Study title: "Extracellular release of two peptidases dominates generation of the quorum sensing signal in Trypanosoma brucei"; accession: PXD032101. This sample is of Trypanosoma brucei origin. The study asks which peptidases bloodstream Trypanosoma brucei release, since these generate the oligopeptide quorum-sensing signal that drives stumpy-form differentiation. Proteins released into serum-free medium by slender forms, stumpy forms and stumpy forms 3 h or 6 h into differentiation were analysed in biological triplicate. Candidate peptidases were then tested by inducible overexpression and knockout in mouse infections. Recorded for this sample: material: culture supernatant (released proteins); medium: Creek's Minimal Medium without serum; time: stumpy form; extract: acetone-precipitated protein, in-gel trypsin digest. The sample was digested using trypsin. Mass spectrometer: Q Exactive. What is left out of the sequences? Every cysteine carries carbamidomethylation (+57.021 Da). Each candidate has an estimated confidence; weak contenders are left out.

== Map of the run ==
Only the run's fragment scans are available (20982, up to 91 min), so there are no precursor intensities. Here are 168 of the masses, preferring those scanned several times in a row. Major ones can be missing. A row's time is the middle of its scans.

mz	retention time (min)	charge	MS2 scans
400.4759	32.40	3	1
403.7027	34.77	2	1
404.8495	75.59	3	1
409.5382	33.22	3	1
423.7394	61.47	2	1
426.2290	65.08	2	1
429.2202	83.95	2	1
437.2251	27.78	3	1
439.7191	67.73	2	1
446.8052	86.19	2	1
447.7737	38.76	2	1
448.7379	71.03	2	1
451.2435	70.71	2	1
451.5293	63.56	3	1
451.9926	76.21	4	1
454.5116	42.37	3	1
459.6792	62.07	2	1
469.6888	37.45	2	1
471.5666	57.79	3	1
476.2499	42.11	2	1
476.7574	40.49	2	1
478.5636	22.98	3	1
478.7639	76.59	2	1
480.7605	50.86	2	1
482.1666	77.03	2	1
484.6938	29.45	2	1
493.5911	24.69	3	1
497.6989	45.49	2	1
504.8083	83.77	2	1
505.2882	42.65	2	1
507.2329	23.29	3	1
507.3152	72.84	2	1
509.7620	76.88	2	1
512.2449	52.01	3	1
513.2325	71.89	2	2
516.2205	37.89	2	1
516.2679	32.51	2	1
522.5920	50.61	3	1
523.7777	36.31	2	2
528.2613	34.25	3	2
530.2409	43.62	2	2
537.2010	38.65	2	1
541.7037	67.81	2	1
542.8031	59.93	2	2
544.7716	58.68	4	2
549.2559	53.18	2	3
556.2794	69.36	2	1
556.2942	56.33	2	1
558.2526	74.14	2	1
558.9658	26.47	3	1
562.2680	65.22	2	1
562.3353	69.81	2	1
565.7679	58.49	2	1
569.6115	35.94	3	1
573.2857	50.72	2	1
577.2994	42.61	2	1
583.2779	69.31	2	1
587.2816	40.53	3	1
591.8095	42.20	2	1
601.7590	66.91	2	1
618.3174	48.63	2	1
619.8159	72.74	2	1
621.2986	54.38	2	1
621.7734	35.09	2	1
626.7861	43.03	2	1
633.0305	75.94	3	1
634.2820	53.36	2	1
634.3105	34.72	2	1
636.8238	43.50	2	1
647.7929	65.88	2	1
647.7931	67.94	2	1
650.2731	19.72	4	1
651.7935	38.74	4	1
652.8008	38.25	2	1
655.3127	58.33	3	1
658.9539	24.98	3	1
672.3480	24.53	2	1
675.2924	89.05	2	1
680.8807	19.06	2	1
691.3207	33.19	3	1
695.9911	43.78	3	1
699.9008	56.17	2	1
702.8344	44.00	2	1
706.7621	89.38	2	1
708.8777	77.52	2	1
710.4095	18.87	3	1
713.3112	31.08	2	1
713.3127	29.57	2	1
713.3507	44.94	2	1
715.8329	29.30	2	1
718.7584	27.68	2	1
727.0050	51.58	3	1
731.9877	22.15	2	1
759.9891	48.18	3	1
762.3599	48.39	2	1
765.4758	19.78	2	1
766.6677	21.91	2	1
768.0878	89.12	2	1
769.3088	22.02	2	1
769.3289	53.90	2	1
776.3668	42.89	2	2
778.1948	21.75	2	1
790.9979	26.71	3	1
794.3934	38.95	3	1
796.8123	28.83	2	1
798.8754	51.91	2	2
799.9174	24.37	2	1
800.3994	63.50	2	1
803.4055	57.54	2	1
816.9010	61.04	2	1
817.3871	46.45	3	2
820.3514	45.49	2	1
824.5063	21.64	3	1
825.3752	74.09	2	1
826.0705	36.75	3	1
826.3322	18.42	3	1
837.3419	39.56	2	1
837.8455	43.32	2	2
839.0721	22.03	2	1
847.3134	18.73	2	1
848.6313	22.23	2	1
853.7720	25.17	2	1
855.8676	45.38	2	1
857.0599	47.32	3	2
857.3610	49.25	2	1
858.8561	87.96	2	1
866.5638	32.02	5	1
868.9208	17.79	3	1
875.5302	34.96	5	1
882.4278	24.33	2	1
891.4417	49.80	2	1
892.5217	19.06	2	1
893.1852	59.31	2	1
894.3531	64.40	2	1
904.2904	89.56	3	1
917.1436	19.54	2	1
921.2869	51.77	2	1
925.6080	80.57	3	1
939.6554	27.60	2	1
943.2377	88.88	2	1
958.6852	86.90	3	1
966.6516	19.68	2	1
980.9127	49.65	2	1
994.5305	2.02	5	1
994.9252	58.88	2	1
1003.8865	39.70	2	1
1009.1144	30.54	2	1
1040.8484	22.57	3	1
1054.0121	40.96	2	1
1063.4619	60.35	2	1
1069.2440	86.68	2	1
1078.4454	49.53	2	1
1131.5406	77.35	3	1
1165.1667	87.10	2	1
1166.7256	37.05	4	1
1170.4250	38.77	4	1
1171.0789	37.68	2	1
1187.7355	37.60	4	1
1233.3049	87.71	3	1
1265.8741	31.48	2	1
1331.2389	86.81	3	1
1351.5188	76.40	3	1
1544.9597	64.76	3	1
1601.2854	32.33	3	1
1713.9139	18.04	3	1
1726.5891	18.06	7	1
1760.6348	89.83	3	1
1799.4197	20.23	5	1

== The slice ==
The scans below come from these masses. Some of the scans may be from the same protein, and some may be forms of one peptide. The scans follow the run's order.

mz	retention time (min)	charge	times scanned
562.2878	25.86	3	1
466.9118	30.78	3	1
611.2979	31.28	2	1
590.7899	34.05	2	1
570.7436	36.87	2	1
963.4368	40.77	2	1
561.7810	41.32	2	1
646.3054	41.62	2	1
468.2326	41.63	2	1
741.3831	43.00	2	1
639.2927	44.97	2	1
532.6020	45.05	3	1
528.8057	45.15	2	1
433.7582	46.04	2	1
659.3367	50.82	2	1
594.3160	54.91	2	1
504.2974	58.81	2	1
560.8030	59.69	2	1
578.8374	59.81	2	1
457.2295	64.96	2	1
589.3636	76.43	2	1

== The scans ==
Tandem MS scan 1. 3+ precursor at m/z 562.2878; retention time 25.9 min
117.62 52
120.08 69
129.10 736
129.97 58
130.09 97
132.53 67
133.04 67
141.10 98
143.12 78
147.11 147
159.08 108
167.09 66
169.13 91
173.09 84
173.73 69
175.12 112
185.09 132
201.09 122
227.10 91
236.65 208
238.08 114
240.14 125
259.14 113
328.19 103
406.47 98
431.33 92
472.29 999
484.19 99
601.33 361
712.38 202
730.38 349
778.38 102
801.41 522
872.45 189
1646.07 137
First choice: QKQPETTAAEEPVTR
Match confidence: 0.90
Also possible: none
Protein: CAP/Srv2p (Tb10.6k15.1160, Q38A49)
Peak annotations: 175.12 is y1, 472.29 is y4, 236.65 is y4²⁺, 601.33 is y5, 730.38 is y6, 801.41 is y7, 872.45 is y8, 259.14 is y2-NH3, 240.14 is b2-NH3, 120.08 is b2-H2O²⁺, 173.09 is int TA, 201.09 is int AE, 227.10 is int PE

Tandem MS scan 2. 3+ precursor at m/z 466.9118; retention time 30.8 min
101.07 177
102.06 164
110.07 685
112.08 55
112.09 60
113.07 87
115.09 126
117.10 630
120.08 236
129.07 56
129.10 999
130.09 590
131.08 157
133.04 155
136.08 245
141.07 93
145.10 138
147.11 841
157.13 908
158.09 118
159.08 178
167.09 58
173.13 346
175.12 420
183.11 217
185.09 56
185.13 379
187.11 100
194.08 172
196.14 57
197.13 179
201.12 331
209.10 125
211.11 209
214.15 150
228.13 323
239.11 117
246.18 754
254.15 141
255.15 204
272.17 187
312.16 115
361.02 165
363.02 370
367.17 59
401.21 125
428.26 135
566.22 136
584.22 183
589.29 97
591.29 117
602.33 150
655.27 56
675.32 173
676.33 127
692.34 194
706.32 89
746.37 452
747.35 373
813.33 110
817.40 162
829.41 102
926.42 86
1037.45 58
First choice: VQLSAAHTTEDVK
Match confidence: 0.99
Also possible: none
Protein: 2-amino-3-ketobutyrate coenzyme A ligase, mitochondrial (Tb08.11J15.760, Q57YK7)
Peak annotations: 147.11 is y1, 246.18 is y2, 591.29 is y5, 692.34 is y6, 829.41 is y7, 228.13 is b2, 129.10 is y1-H2O, 130.09 is y1-NH3, 675.32 is y6-NH3, 211.11 is b2-NH3, 367.17 is int SAAH, 101.07 is imm Q, 102.06 is imm E, 110.07 is imm H

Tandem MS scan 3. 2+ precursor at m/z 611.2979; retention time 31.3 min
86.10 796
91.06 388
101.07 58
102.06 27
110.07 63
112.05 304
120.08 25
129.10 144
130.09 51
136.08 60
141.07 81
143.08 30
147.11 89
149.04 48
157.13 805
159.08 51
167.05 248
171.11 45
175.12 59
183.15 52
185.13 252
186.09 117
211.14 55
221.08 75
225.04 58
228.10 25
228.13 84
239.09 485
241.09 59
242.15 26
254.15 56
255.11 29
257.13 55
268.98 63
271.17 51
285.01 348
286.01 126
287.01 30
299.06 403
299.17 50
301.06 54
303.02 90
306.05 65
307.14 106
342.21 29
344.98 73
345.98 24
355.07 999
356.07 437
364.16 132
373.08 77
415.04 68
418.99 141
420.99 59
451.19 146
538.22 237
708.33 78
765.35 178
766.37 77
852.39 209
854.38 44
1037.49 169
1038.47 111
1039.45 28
First choice: ALGGASGGLSSGCK
Match confidence: 0.99
Also possible: none
Protein: 2-amino-3-ketobutyrate coenzyme A ligase, mitochondrial (Tb08.11J15.760, Q57YK7)
Peak annotations: 147.11 is y1, 307.14 is y2, 364.16 is y3, 451.19 is y4, 538.22 is y5, 708.33 is y7, 765.35 is y8, 852.39 is y9, 185.13 is b2, 242.15 is b3, 299.17 is b4, 129.10 is y1-H2O, 130.09 is y1-NH3, 157.13 is a2, 271.17 is a4, 186.09 is int GGA, 228.13 is int LGG, 86.10 is imm L/I

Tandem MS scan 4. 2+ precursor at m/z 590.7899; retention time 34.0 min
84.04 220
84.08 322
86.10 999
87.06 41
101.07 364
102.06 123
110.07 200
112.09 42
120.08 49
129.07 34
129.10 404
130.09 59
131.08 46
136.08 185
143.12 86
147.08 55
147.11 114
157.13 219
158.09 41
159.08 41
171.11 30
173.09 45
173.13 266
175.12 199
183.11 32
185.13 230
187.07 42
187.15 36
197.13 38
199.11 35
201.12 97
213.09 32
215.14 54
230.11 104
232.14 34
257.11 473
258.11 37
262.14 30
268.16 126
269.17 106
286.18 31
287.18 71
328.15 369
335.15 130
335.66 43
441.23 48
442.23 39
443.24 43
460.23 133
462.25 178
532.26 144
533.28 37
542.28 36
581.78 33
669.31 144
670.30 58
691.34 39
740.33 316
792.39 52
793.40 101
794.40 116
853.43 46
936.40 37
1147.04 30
First choice: (+27.99)-EVAIAHGNGER
Match confidence: 0.85
Also possible: none
Protein: Amidinotransferase (Tb04.2L9.440, Q581V1)
Peak annotations: 175.12 is y1, 532.26 is y5, 669.31 is y6, 335.15 is y6²⁺, 740.33 is y7, 853.43 is y8, 257.11 is b2, 328.15 is b3, 441.23 is b4, 158.09 is y1-NH3, 258.11 is y5-NH3²⁺, 581.78 is precursor-H2O²⁺, 84.04 is imm E-H2O, 86.10 is imm L/I, 87.06 is imm N, 102.06 is imm E, 110.07 is imm H, 112.09 is imm R-NH3

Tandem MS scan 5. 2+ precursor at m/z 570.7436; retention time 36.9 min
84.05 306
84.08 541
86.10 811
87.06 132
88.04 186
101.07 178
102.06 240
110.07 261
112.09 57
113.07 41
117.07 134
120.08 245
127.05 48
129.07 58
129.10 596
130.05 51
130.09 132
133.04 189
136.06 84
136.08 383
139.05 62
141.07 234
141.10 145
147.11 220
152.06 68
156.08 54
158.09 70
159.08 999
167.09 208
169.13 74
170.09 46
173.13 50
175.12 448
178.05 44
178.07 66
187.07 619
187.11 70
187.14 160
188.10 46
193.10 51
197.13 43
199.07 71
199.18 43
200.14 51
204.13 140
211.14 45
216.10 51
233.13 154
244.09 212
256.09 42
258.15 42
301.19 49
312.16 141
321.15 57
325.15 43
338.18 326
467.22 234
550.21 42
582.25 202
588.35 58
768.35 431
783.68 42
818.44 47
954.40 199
First choice: DAGESVDEYR
Match confidence: 0.99
Also possible: none
Protein: Retrotransposon hot spot (RHS) protein, putative (3B10.235, Q584M5)
Peak annotations: 175.12 is y1, 338.18 is y2, 467.22 is y3, 582.25 is y4, 768.35 is y6, 954.40 is y8, 187.07 is b2, 244.09 is b3, 158.09 is y1-NH3, 321.15 is y2-NH3, 88.04 is a1, 159.08 is a2, 216.10 is a3, 84.05 is imm E-H2O, 102.06 is imm E, 112.09 is imm R-NH3, 136.08 is imm Y

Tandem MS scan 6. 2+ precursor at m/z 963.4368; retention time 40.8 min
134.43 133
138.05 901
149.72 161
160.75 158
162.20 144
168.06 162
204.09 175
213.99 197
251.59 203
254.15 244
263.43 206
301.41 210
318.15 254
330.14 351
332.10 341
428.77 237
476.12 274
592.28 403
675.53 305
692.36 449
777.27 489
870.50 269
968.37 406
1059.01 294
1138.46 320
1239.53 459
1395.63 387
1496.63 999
First choice: SANGVTGVTAVCTDNSSER at M+1
Match confidence: 0.90
Also possible: none
Protein: Cilia- and flagella-associated protein 52 (Tb11.02.5550, Q384Q0)
Peak annotations: 592.28 is y5, 968.37 is y8, 1138.46 is y10, 1239.53 is y11, 1395.63 is y13, 330.14 is b4

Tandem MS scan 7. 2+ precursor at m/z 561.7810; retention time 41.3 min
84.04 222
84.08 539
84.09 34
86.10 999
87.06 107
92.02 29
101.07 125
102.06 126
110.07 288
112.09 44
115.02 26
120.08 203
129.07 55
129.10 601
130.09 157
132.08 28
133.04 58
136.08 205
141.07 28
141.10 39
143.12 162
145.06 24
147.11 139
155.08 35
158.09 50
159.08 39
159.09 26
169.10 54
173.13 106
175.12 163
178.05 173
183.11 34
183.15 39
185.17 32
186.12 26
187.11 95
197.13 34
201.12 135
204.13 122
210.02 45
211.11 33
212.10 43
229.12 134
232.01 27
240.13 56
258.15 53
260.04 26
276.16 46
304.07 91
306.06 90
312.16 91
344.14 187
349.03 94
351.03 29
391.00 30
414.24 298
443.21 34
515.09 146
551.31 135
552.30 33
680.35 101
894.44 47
First choice: (+27.99)-SLDVEHPAAR
Match confidence: 0.85
Also possible: none
Protein: T-complex protein 1 subunit alpha (Tb11.01.8510, Q381B0)
Peak annotations: 175.12 is y1, 414.24 is y4, 551.31 is y5, 276.16 is y5²⁺, 680.35 is y6, 894.44 is y8, 229.12 is b2, 344.14 is b3, 443.21 is b4, 158.09 is y1-NH3, 211.11 is b2-H2O, 201.12 is a2, 240.13 is int PAA, 84.04 is imm E-H2O, 86.10 is imm L/I, 102.06 is imm E, 110.07 is imm H, 112.09 is imm R-NH3

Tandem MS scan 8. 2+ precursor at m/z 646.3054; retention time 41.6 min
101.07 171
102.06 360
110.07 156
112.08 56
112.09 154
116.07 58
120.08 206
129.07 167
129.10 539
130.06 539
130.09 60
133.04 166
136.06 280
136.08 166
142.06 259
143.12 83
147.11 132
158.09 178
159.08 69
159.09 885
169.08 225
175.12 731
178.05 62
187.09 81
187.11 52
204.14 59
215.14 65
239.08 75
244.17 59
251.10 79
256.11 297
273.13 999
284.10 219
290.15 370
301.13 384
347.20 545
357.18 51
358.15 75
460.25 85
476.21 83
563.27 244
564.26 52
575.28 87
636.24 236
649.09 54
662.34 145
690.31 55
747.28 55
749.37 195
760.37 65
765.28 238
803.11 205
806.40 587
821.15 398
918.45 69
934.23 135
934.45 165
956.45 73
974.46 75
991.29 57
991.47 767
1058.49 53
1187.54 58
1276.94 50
First choice: NWGQGSVTDATR
Match confidence: 0.99
Also possible: none
Protein: RNA-binding protein (Tb11.01.5590, Q382D5)
Peak annotations: 175.12 is y1, 347.20 is y3, 563.27 is y5, 662.34 is y6, 749.37 is y7, 934.45 is y9, 991.47 is y10, 301.13 is b2, 358.15 is b3, 158.09 is y1-NH3, 284.10 is b2-NH3, 273.13 is a2, 101.07 is imm Q, 112.09 is imm R-NH3, 159.09 is imm W

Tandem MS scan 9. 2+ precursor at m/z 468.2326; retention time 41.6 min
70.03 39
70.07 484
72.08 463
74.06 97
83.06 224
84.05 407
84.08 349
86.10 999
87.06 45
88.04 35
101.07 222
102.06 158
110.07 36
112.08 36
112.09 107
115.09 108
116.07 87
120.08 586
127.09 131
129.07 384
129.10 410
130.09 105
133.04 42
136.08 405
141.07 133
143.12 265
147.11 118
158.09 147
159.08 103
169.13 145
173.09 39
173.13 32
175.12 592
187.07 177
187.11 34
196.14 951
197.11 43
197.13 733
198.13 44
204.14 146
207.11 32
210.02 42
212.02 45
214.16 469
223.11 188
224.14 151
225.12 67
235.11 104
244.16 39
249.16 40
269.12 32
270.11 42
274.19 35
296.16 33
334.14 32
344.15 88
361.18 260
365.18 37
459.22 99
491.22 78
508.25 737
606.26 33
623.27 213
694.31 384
First choice: QIADFGER
Match confidence: 0.98
Also possible: none
Protein: Dihydrolipoamide acetyltransferase component of pyruvate dehydrogenase complex (Tb11.01.3550, Q383B2)
Peak annotations: 175.12 is y1, 361.18 is y3, 508.25 is y4, 623.27 is y5, 694.31 is y6, 158.09 is y1-NH3, 344.15 is y3-NH3, 491.22 is y4-NH3, 606.26 is y5-NH3, 224.14 is b2-H2O, 225.12 is b2-NH3, 296.16 is b3-NH3, 101.07 is a1, 214.16 is a2, 459.22 is precursor-H2O²⁺, 334.14 is int ADF, 84.05 is imm E-H2O, 86.10 is imm L/I, 88.04 is imm D, 102.06 is imm E, 112.09 is imm R-NH3, 120.08 is imm F

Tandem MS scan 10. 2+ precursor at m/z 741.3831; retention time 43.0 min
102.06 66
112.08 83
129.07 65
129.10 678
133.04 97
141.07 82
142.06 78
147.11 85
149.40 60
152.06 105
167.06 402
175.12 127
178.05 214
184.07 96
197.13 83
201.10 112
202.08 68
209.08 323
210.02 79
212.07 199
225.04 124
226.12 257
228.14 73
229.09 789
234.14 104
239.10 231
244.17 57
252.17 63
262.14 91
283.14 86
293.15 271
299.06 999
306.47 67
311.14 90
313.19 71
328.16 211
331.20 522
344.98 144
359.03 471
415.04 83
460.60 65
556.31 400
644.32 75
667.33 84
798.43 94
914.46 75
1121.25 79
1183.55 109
First choice: NNVEAGVLEPQPSK
Match confidence: 0.99
Also possible: none
Protein: T-complex protein 1 subunit alpha (Tb11.01.8510, Q381B0)
Peak annotations: 147.11 is y1, 234.14 is y2, 331.20 is y3, 556.31 is y5, 798.43 is y7, 229.09 is b2, 328.16 is b3, 129.10 is y1-H2O, 313.19 is y3-H2O, 667.33 is y6-H2O, 212.07 is b2-NH3, 311.14 is b3-NH3, 201.10 is a2, 228.14 is int AGV, 102.06 is imm E

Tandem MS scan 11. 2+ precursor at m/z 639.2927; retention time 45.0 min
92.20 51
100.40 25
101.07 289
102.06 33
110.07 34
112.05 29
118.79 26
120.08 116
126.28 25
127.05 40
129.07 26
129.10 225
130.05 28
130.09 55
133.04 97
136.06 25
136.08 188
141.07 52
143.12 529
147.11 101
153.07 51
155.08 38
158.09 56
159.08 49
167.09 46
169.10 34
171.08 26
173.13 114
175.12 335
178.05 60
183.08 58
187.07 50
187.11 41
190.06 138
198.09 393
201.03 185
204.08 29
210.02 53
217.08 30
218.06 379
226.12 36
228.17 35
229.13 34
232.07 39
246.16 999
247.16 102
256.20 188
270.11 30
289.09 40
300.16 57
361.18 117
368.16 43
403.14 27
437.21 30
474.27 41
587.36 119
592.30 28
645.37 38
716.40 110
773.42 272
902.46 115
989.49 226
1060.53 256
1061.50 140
First choice: GCASEGELLDAR
Match confidence: 0.99
Also possible: none
Protein: Argonaute-like protein (Tb10.406.0020, Q389P5)
Peak annotations: 175.12 is y1, 246.16 is y2, 361.18 is y3, 474.27 is y4, 587.36 is y5, 716.40 is y6, 773.42 is y7, 902.46 is y8, 989.49 is y9, 1060.53 is y10, 218.06 is b2, 289.09 is b3, 158.09 is y1-NH3, 229.13 is y2-NH3, 190.06 is a2, 141.07 is int AS-H2O, 159.08 is int AS, 187.07 is int EG, 204.08 is int CA-CO, 217.08 is int SE, 232.07 is int CA, 300.16 is int GEL, 102.06 is imm E, 133.04 is imm C(cam)

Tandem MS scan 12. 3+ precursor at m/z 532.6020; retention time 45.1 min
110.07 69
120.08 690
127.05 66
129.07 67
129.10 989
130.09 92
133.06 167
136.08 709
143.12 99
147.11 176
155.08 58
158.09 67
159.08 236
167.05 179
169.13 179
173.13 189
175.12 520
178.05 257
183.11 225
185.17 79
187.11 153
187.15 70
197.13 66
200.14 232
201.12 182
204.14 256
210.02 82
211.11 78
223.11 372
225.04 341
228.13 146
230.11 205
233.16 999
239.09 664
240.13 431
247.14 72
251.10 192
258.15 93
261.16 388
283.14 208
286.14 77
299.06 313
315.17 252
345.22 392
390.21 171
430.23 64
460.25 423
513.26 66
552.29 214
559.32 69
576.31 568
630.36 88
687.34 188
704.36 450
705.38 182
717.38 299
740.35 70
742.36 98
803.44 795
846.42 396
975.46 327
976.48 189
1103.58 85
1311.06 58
First choice: ISYEKEESAVDAVR
Match confidence: 0.99
Also possible: none
Protein: Polyadenylate-binding protein (Tb09.211.2150, Q38DU2)
Peak annotations: 175.12 is y1, 345.22 is y3, 460.25 is y4, 559.32 is y5, 630.36 is y6, 717.38 is y7, 846.42 is y8, 975.46 is y9, 1103.58 is y10, 552.29 is y10²⁺, 201.12 is b2, 158.09 is y1-NH3, 183.11 is b2-H2O, 173.13 is a2, 240.13 is int SAV-H2O, 258.15 is int SAV, 286.14 is int AVD, 136.08 is imm Y

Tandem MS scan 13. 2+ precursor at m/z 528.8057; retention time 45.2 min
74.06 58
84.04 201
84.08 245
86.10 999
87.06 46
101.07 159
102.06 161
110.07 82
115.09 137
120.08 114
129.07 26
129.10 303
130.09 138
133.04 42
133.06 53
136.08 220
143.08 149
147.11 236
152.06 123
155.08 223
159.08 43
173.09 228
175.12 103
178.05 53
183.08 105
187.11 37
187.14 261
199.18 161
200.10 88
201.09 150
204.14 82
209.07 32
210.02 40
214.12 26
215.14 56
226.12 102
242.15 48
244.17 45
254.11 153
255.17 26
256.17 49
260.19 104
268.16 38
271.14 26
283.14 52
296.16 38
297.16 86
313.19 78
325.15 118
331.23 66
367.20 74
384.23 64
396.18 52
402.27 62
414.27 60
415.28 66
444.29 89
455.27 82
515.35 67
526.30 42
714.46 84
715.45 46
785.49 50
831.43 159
First choice: EAAAAQLAAIK
Match confidence: 0.99
Also possible: none
Protein: 2-amino-3-ketobutyrate coenzyme A ligase, mitochondrial (Tb08.11J15.760, Q57YK7)
Peak annotations: 147.11 is y1, 260.19 is y2, 331.23 is y3, 402.27 is y4, 515.35 is y5, 714.46 is y7, 785.49 is y8, 201.09 is b2, 129.10 is y1-H2O, 130.09 is y1-NH3, 183.08 is b2-H2O, 254.11 is b3-H2O, 325.15 is b4-H2O, 396.18 is b5-H2O, 102.06 is a1, 173.09 is a2, 214.12 is int AAA, 256.17 is int LAA, 313.19 is int AQL, 84.04 is imm E-H2O, 84.08 is imm K-NH3, 86.10 is imm L/I, 101.07 is imm Q

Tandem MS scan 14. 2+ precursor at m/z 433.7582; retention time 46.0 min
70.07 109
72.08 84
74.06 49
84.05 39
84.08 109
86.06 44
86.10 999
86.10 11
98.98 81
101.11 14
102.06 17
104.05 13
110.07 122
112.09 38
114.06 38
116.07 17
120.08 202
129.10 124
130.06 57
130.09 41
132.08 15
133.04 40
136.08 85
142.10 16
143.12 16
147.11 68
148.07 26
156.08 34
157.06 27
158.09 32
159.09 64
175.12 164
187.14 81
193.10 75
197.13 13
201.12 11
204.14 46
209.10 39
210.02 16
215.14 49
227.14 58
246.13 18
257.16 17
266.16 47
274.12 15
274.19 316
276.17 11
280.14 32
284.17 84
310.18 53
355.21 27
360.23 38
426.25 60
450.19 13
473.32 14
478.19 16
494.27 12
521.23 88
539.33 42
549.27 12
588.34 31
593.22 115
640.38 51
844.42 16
First choice: (+42.01)-ALTLAAHK
Match confidence: 0.99
Also possible: none
Protein: 2,3-bisphosphoglycerate-independent phosphoglycerate mutase (PGAM, Q38AH1)
Peak annotations: 147.11 is y1, 284.17 is y2, 355.21 is y3, 426.25 is y4, 539.33 is y5, 640.38 is y6, 114.06 is b1, 227.14 is b2, 129.10 is y1-H2O, 130.09 is y1-NH3, 266.16 is y2-H2O, 310.18 is b3-H2O, 86.06 is a1, 280.14 is int AAH, 74.06 is imm T, 84.08 is imm K-NH3, 86.10 is imm L/I, 101.11 is imm K, 110.07 is imm H

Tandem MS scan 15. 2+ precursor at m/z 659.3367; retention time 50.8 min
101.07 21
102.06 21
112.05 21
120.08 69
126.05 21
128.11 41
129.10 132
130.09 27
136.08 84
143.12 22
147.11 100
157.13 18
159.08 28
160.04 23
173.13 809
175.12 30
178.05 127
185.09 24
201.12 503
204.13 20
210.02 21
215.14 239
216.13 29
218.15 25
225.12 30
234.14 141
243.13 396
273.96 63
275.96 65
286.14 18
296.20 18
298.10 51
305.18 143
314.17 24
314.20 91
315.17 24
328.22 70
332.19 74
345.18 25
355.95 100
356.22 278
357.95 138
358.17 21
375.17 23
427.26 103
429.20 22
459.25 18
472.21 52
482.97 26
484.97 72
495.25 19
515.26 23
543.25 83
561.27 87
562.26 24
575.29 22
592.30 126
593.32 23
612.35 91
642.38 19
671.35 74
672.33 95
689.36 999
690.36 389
First choice: SILEADPPYNAK
Match confidence: 0.99
Also possible: none
Protein: Cytosolic nonspecific dipeptidase, putative (Tb10.389.1480, Q389B7)
Peak annotations: 147.11 is y1, 218.15 is y2, 332.19 is y3, 495.25 is y4, 592.30 is y5, 689.36 is y6, 345.18 is y6²⁺, 201.12 is b2, 314.20 is b3, 129.10 is y1-H2O, 130.09 is y1-NH3, 315.17 is y3-NH3, 575.29 is y5-NH3, 672.33 is y6-NH3, 296.20 is b3-H2O, 173.13 is a2, 215.14 is int LE-CO, 225.12 is int LE-H2O, 243.13 is int LE, 314.17 is int LEA, 358.17 is int PPY, 427.26 is int ILEA, 429.20 is int LEAD, 472.21 is int PPYN, 543.25 is int PPYNA, 102.06 is imm E, 136.08 is imm Y

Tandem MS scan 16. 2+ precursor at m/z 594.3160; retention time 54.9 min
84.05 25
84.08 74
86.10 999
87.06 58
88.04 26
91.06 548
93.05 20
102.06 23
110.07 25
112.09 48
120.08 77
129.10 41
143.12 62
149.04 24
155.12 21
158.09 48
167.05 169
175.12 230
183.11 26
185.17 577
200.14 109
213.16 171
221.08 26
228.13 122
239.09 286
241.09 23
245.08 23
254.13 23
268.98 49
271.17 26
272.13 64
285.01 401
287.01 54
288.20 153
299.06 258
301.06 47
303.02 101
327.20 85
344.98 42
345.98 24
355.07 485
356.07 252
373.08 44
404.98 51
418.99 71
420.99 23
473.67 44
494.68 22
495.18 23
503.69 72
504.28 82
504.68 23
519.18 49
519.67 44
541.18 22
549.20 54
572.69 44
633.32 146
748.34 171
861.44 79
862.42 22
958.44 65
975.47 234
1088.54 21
First choice: VINLDESELR
Match confidence: 0.99
Also possible: none
Protein: Amidinotransferase (Tb04.2L9.440, Q581V1)
Peak annotations: 175.12 is y1, 288.20 is y2, 504.28 is y4, 633.32 is y5, 748.34 is y6, 861.44 is y7, 975.47 is y8, 1088.54 is y9, 213.16 is b2, 327.20 is b3, 158.09 is y1-NH3, 271.17 is y2-NH3, 958.44 is y8-NH3, 185.17 is a2, 200.14 is int IN-CO, 228.13 is int IN, 245.08 is int DE, 84.05 is imm E-H2O, 86.10 is imm L/I, 87.06 is imm N, 88.04 is imm D, 102.06 is imm E, 112.09 is imm R-NH3

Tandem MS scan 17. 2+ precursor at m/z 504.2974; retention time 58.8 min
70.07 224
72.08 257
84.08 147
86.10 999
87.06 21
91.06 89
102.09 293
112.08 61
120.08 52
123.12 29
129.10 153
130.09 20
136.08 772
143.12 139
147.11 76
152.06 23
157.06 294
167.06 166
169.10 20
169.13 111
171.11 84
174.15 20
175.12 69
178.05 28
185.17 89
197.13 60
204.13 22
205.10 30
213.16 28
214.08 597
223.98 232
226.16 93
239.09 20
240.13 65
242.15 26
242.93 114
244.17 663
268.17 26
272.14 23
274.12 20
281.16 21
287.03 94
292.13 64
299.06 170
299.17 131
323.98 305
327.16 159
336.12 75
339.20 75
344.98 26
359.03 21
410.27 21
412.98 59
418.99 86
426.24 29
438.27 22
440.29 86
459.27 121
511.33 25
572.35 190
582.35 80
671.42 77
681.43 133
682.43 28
First choice: (+27.99)-GAGIVAAPVPK
Match confidence: 0.90
Also possible: none
Protein: Small ribosomal subunit protein uS5 (Tb10.61.1960, Q388D3)
Peak annotations: 147.11 is y1, 244.17 is y2, 440.29 is y4, 511.33 is y5, 582.35 is y6, 681.43 is y7, 157.06 is b2, 214.08 is b3, 327.16 is b4, 426.24 is b5, 129.10 is y1-H2O, 130.09 is y1-NH3, 226.16 is y2-H2O, 299.17 is a4, 143.12 is int GI-CO, 169.10 is int AP, 169.13 is int PV-CO, 171.11 is int GI, 185.17 is int IV-CO, 197.13 is int PV, 213.16 is int IV, 240.13 is int AAP, 242.15 is int AGI, 70.07 is imm P, 72.08 is imm V, 84.08 is imm K-NH3, 86.10 is imm L/I

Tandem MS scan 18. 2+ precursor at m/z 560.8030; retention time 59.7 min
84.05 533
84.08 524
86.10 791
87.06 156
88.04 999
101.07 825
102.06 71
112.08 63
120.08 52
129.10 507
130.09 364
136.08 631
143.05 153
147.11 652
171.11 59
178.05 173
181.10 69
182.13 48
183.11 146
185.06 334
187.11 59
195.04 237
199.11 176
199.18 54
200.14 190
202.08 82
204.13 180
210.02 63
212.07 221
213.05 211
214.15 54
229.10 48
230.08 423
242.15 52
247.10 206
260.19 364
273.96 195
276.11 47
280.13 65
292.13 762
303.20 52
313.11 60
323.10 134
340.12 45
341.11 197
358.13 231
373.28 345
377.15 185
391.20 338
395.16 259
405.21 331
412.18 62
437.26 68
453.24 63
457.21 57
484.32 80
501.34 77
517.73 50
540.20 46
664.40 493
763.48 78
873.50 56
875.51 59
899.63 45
First choice: DNQVYQILK
Match confidence: 0.99
Also possible: none
Protein: 2,3-bisphosphoglycerate-independent phosphoglycerate mutase (PGAM, Q38AH1)
Peak annotations: 147.11 is y1, 260.19 is y2, 373.28 is y3, 501.34 is y4, 664.40 is y5, 763.48 is y6, 230.08 is b2, 358.13 is b3, 457.21 is b4, 129.10 is y1-H2O, 130.09 is y1-NH3, 484.32 is y4-NH3, 212.07 is b2-H2O, 213.05 is b2-NH3, 340.12 is b3-H2O, 341.11 is b3-NH3, 88.04 is a1, 202.08 is a2, 214.15 is int QI-CO, 242.15 is int QI, 292.13 is int YQ, 405.21 is int YQI, 84.05 is imm Q-NH3, 84.08 is imm K-NH3, 86.10 is imm L/I, 87.06 is imm N, 101.07 is imm Q, 136.08 is imm Y

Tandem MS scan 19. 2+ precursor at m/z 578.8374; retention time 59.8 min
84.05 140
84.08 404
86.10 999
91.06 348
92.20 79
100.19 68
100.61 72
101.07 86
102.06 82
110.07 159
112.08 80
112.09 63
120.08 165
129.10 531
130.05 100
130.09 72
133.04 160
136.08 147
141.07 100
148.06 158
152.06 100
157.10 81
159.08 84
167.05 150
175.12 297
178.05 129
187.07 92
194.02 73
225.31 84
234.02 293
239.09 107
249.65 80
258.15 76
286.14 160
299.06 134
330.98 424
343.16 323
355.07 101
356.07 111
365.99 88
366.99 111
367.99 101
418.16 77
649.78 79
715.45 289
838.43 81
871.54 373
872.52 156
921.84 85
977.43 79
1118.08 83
First choice: (+27.99)-SAVGVAEVLKR
Match confidence: 0.70
Also possible: none
Protein: DNA/RNA-binding protein Alba-like domain-containing protein (Tb04.29M18.690, Q583J0), if the peptide is right
Peak annotations: 175.12 is y1, 715.45 is y6, 871.54 is y8, 187.07 is b2, 286.14 is b3, 343.16 is b4, 159.08 is a2, 258.15 is a3, 84.05 is imm E-H2O, 84.08 is imm K-NH3, 86.10 is imm L/I, 102.06 is imm E, 112.09 is imm R-NH3

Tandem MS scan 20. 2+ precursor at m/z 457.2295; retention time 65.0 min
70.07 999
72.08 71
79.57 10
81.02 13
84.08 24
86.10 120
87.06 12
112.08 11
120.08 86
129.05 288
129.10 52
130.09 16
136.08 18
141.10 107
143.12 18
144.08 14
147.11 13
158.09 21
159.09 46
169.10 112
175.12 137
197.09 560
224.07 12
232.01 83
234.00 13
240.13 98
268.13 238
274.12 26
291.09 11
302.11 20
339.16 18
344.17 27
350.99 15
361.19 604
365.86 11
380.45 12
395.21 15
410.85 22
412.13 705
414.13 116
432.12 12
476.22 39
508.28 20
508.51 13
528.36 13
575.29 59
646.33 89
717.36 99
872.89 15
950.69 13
First choice: (+27.99)-APAAVDWR
Match confidence: 0.85
Also possible: none
Protein: Cysteine proteinase (P14658)
Peak annotations: 175.12 is y1, 361.19 is y2, 476.22 is y3, 575.29 is y4, 646.33 is y5, 717.36 is y6, 197.09 is b2, 268.13 is b3, 339.16 is b4, 158.09 is y1-NH3, 344.17 is y2-NH3, 169.10 is a2, 240.13 is a3, 274.12 is int DW-CO, 302.11 is int DW, 70.07 is imm P, 72.08 is imm V, 159.09 is imm W

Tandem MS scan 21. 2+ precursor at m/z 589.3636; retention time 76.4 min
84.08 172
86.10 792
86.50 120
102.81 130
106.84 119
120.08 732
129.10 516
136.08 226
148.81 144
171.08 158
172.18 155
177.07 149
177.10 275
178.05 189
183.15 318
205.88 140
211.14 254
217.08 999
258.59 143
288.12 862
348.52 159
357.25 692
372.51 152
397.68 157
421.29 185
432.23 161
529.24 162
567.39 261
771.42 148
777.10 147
First choice: TDALPLPLPLK
Match confidence: 0.90
Also possible: none
Protein: Argonaute-like protein (Tb10.406.0020, Q389P5)
Peak annotations: 357.25 is y3, 567.39 is y5, 217.08 is b2, 288.12 is b3, 129.10 is y1-H2O, 183.15 is int LP-CO, 211.14 is int LP, 84.08 is imm K-NH3, 86.10 is imm L/I

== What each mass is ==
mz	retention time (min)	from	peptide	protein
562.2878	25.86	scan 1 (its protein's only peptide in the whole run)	QKQPETTAAEEPVTR	CAP/Srv2p (Q38A49) (rests on one peptide)
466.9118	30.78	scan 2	VQLSAAHTTEDVK	Tb08.11J15.760
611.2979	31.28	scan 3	ALGGASGGLSSGCK	Tb08.11J15.760
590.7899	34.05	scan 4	(+27.99)-EVAIAHGNGER	Tb04.2L9.440
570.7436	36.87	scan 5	DAGESVDEYR	3B10.235
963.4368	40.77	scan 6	SANGVTGVTAVCTDNSSER at M+1	Cilia- and flagella-associated protein 52 (Q384Q0)
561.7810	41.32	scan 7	(+27.99)-SLDVEHPAAR	T-complex protein 1 subunit alpha (Q381B0)
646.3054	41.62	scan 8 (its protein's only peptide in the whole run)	NWGQGSVTDATR	RNA-binding protein (Q382D5) (rests on one peptide)
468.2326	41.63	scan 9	QIADFGER	Dihydrolipoamide acetyltransferase component of pyruvate dehydrogenase complex (Q383B2)
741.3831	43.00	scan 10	NNVEAGVLEPQPSK	T-complex protein 1 subunit alpha (Q381B0)
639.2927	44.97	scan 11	GCASEGELLDAR	Argonaute-like protein (Q389P5)
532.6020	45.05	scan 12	ISYEKEESAVDAVR	Polyadenylate-binding protein (Q38DU2)
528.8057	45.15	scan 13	EAAAAQLAAIK	Tb08.11J15.760
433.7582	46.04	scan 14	(+42.01)-ALTLAAHK	PGAM
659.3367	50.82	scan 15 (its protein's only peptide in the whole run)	SILEADPPYNAK	Cytosolic nonspecific dipeptidase, putative (Q389B7) (rests on one peptide)
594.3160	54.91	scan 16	VINLDESELR	Tb04.2L9.440
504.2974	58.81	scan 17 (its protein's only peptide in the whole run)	(+27.99)-GAGIVAAPVPK	Small ribosomal subunit protein uS5 (Q388D3) (rests on one peptide)
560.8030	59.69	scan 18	DNQVYQILK	PGAM
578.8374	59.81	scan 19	(+27.99)-SAVGVAEVLKR (uncertain)	Tb04.29M18.690, if the peptide is right
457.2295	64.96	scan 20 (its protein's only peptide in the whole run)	(+27.99)-APAAVDWR	Cysteine proteinase (P14658) (rests on one peptide)
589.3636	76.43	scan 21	TDALPLPLPLK	Argonaute-like protein (Q389P5)

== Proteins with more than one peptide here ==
- Scans 2, 3 and 13: 3 peptides of 2-amino-3-ketobutyrate coenzyme A ligase, mitochondrial (Tb08.11J15.760, Q57YK7). These scans cover residues 15-25, 252-265 and 377-389 of its 404 residues.
- Scans 4 and 16: 2 peptides of Amidinotransferase (Tb04.2L9.440, Q581V1). These scans cover residues 266-275 and 283-293 of its 374 residues.
- Scans 7 and 10: 2 peptides of T-complex protein 1 subunit alpha (Tb11.01.8510, Q381B0). These scans cover residues 21-30 and 459-472 of its 505 residues.
- Scans 11 and 21: 2 peptides of Argonaute-like protein (Tb10.406.0020, Q389P5). These scans cover residues 747-758 and 864-874 of its 903 residues.
- Scans 14 and 18: 2 peptides of 2,3-bisphosphoglycerate-independent phosphoglycerate mutase (PGAM, Q38AH1). These scans cover residues 2-9 and 138-146 of its 551 residues.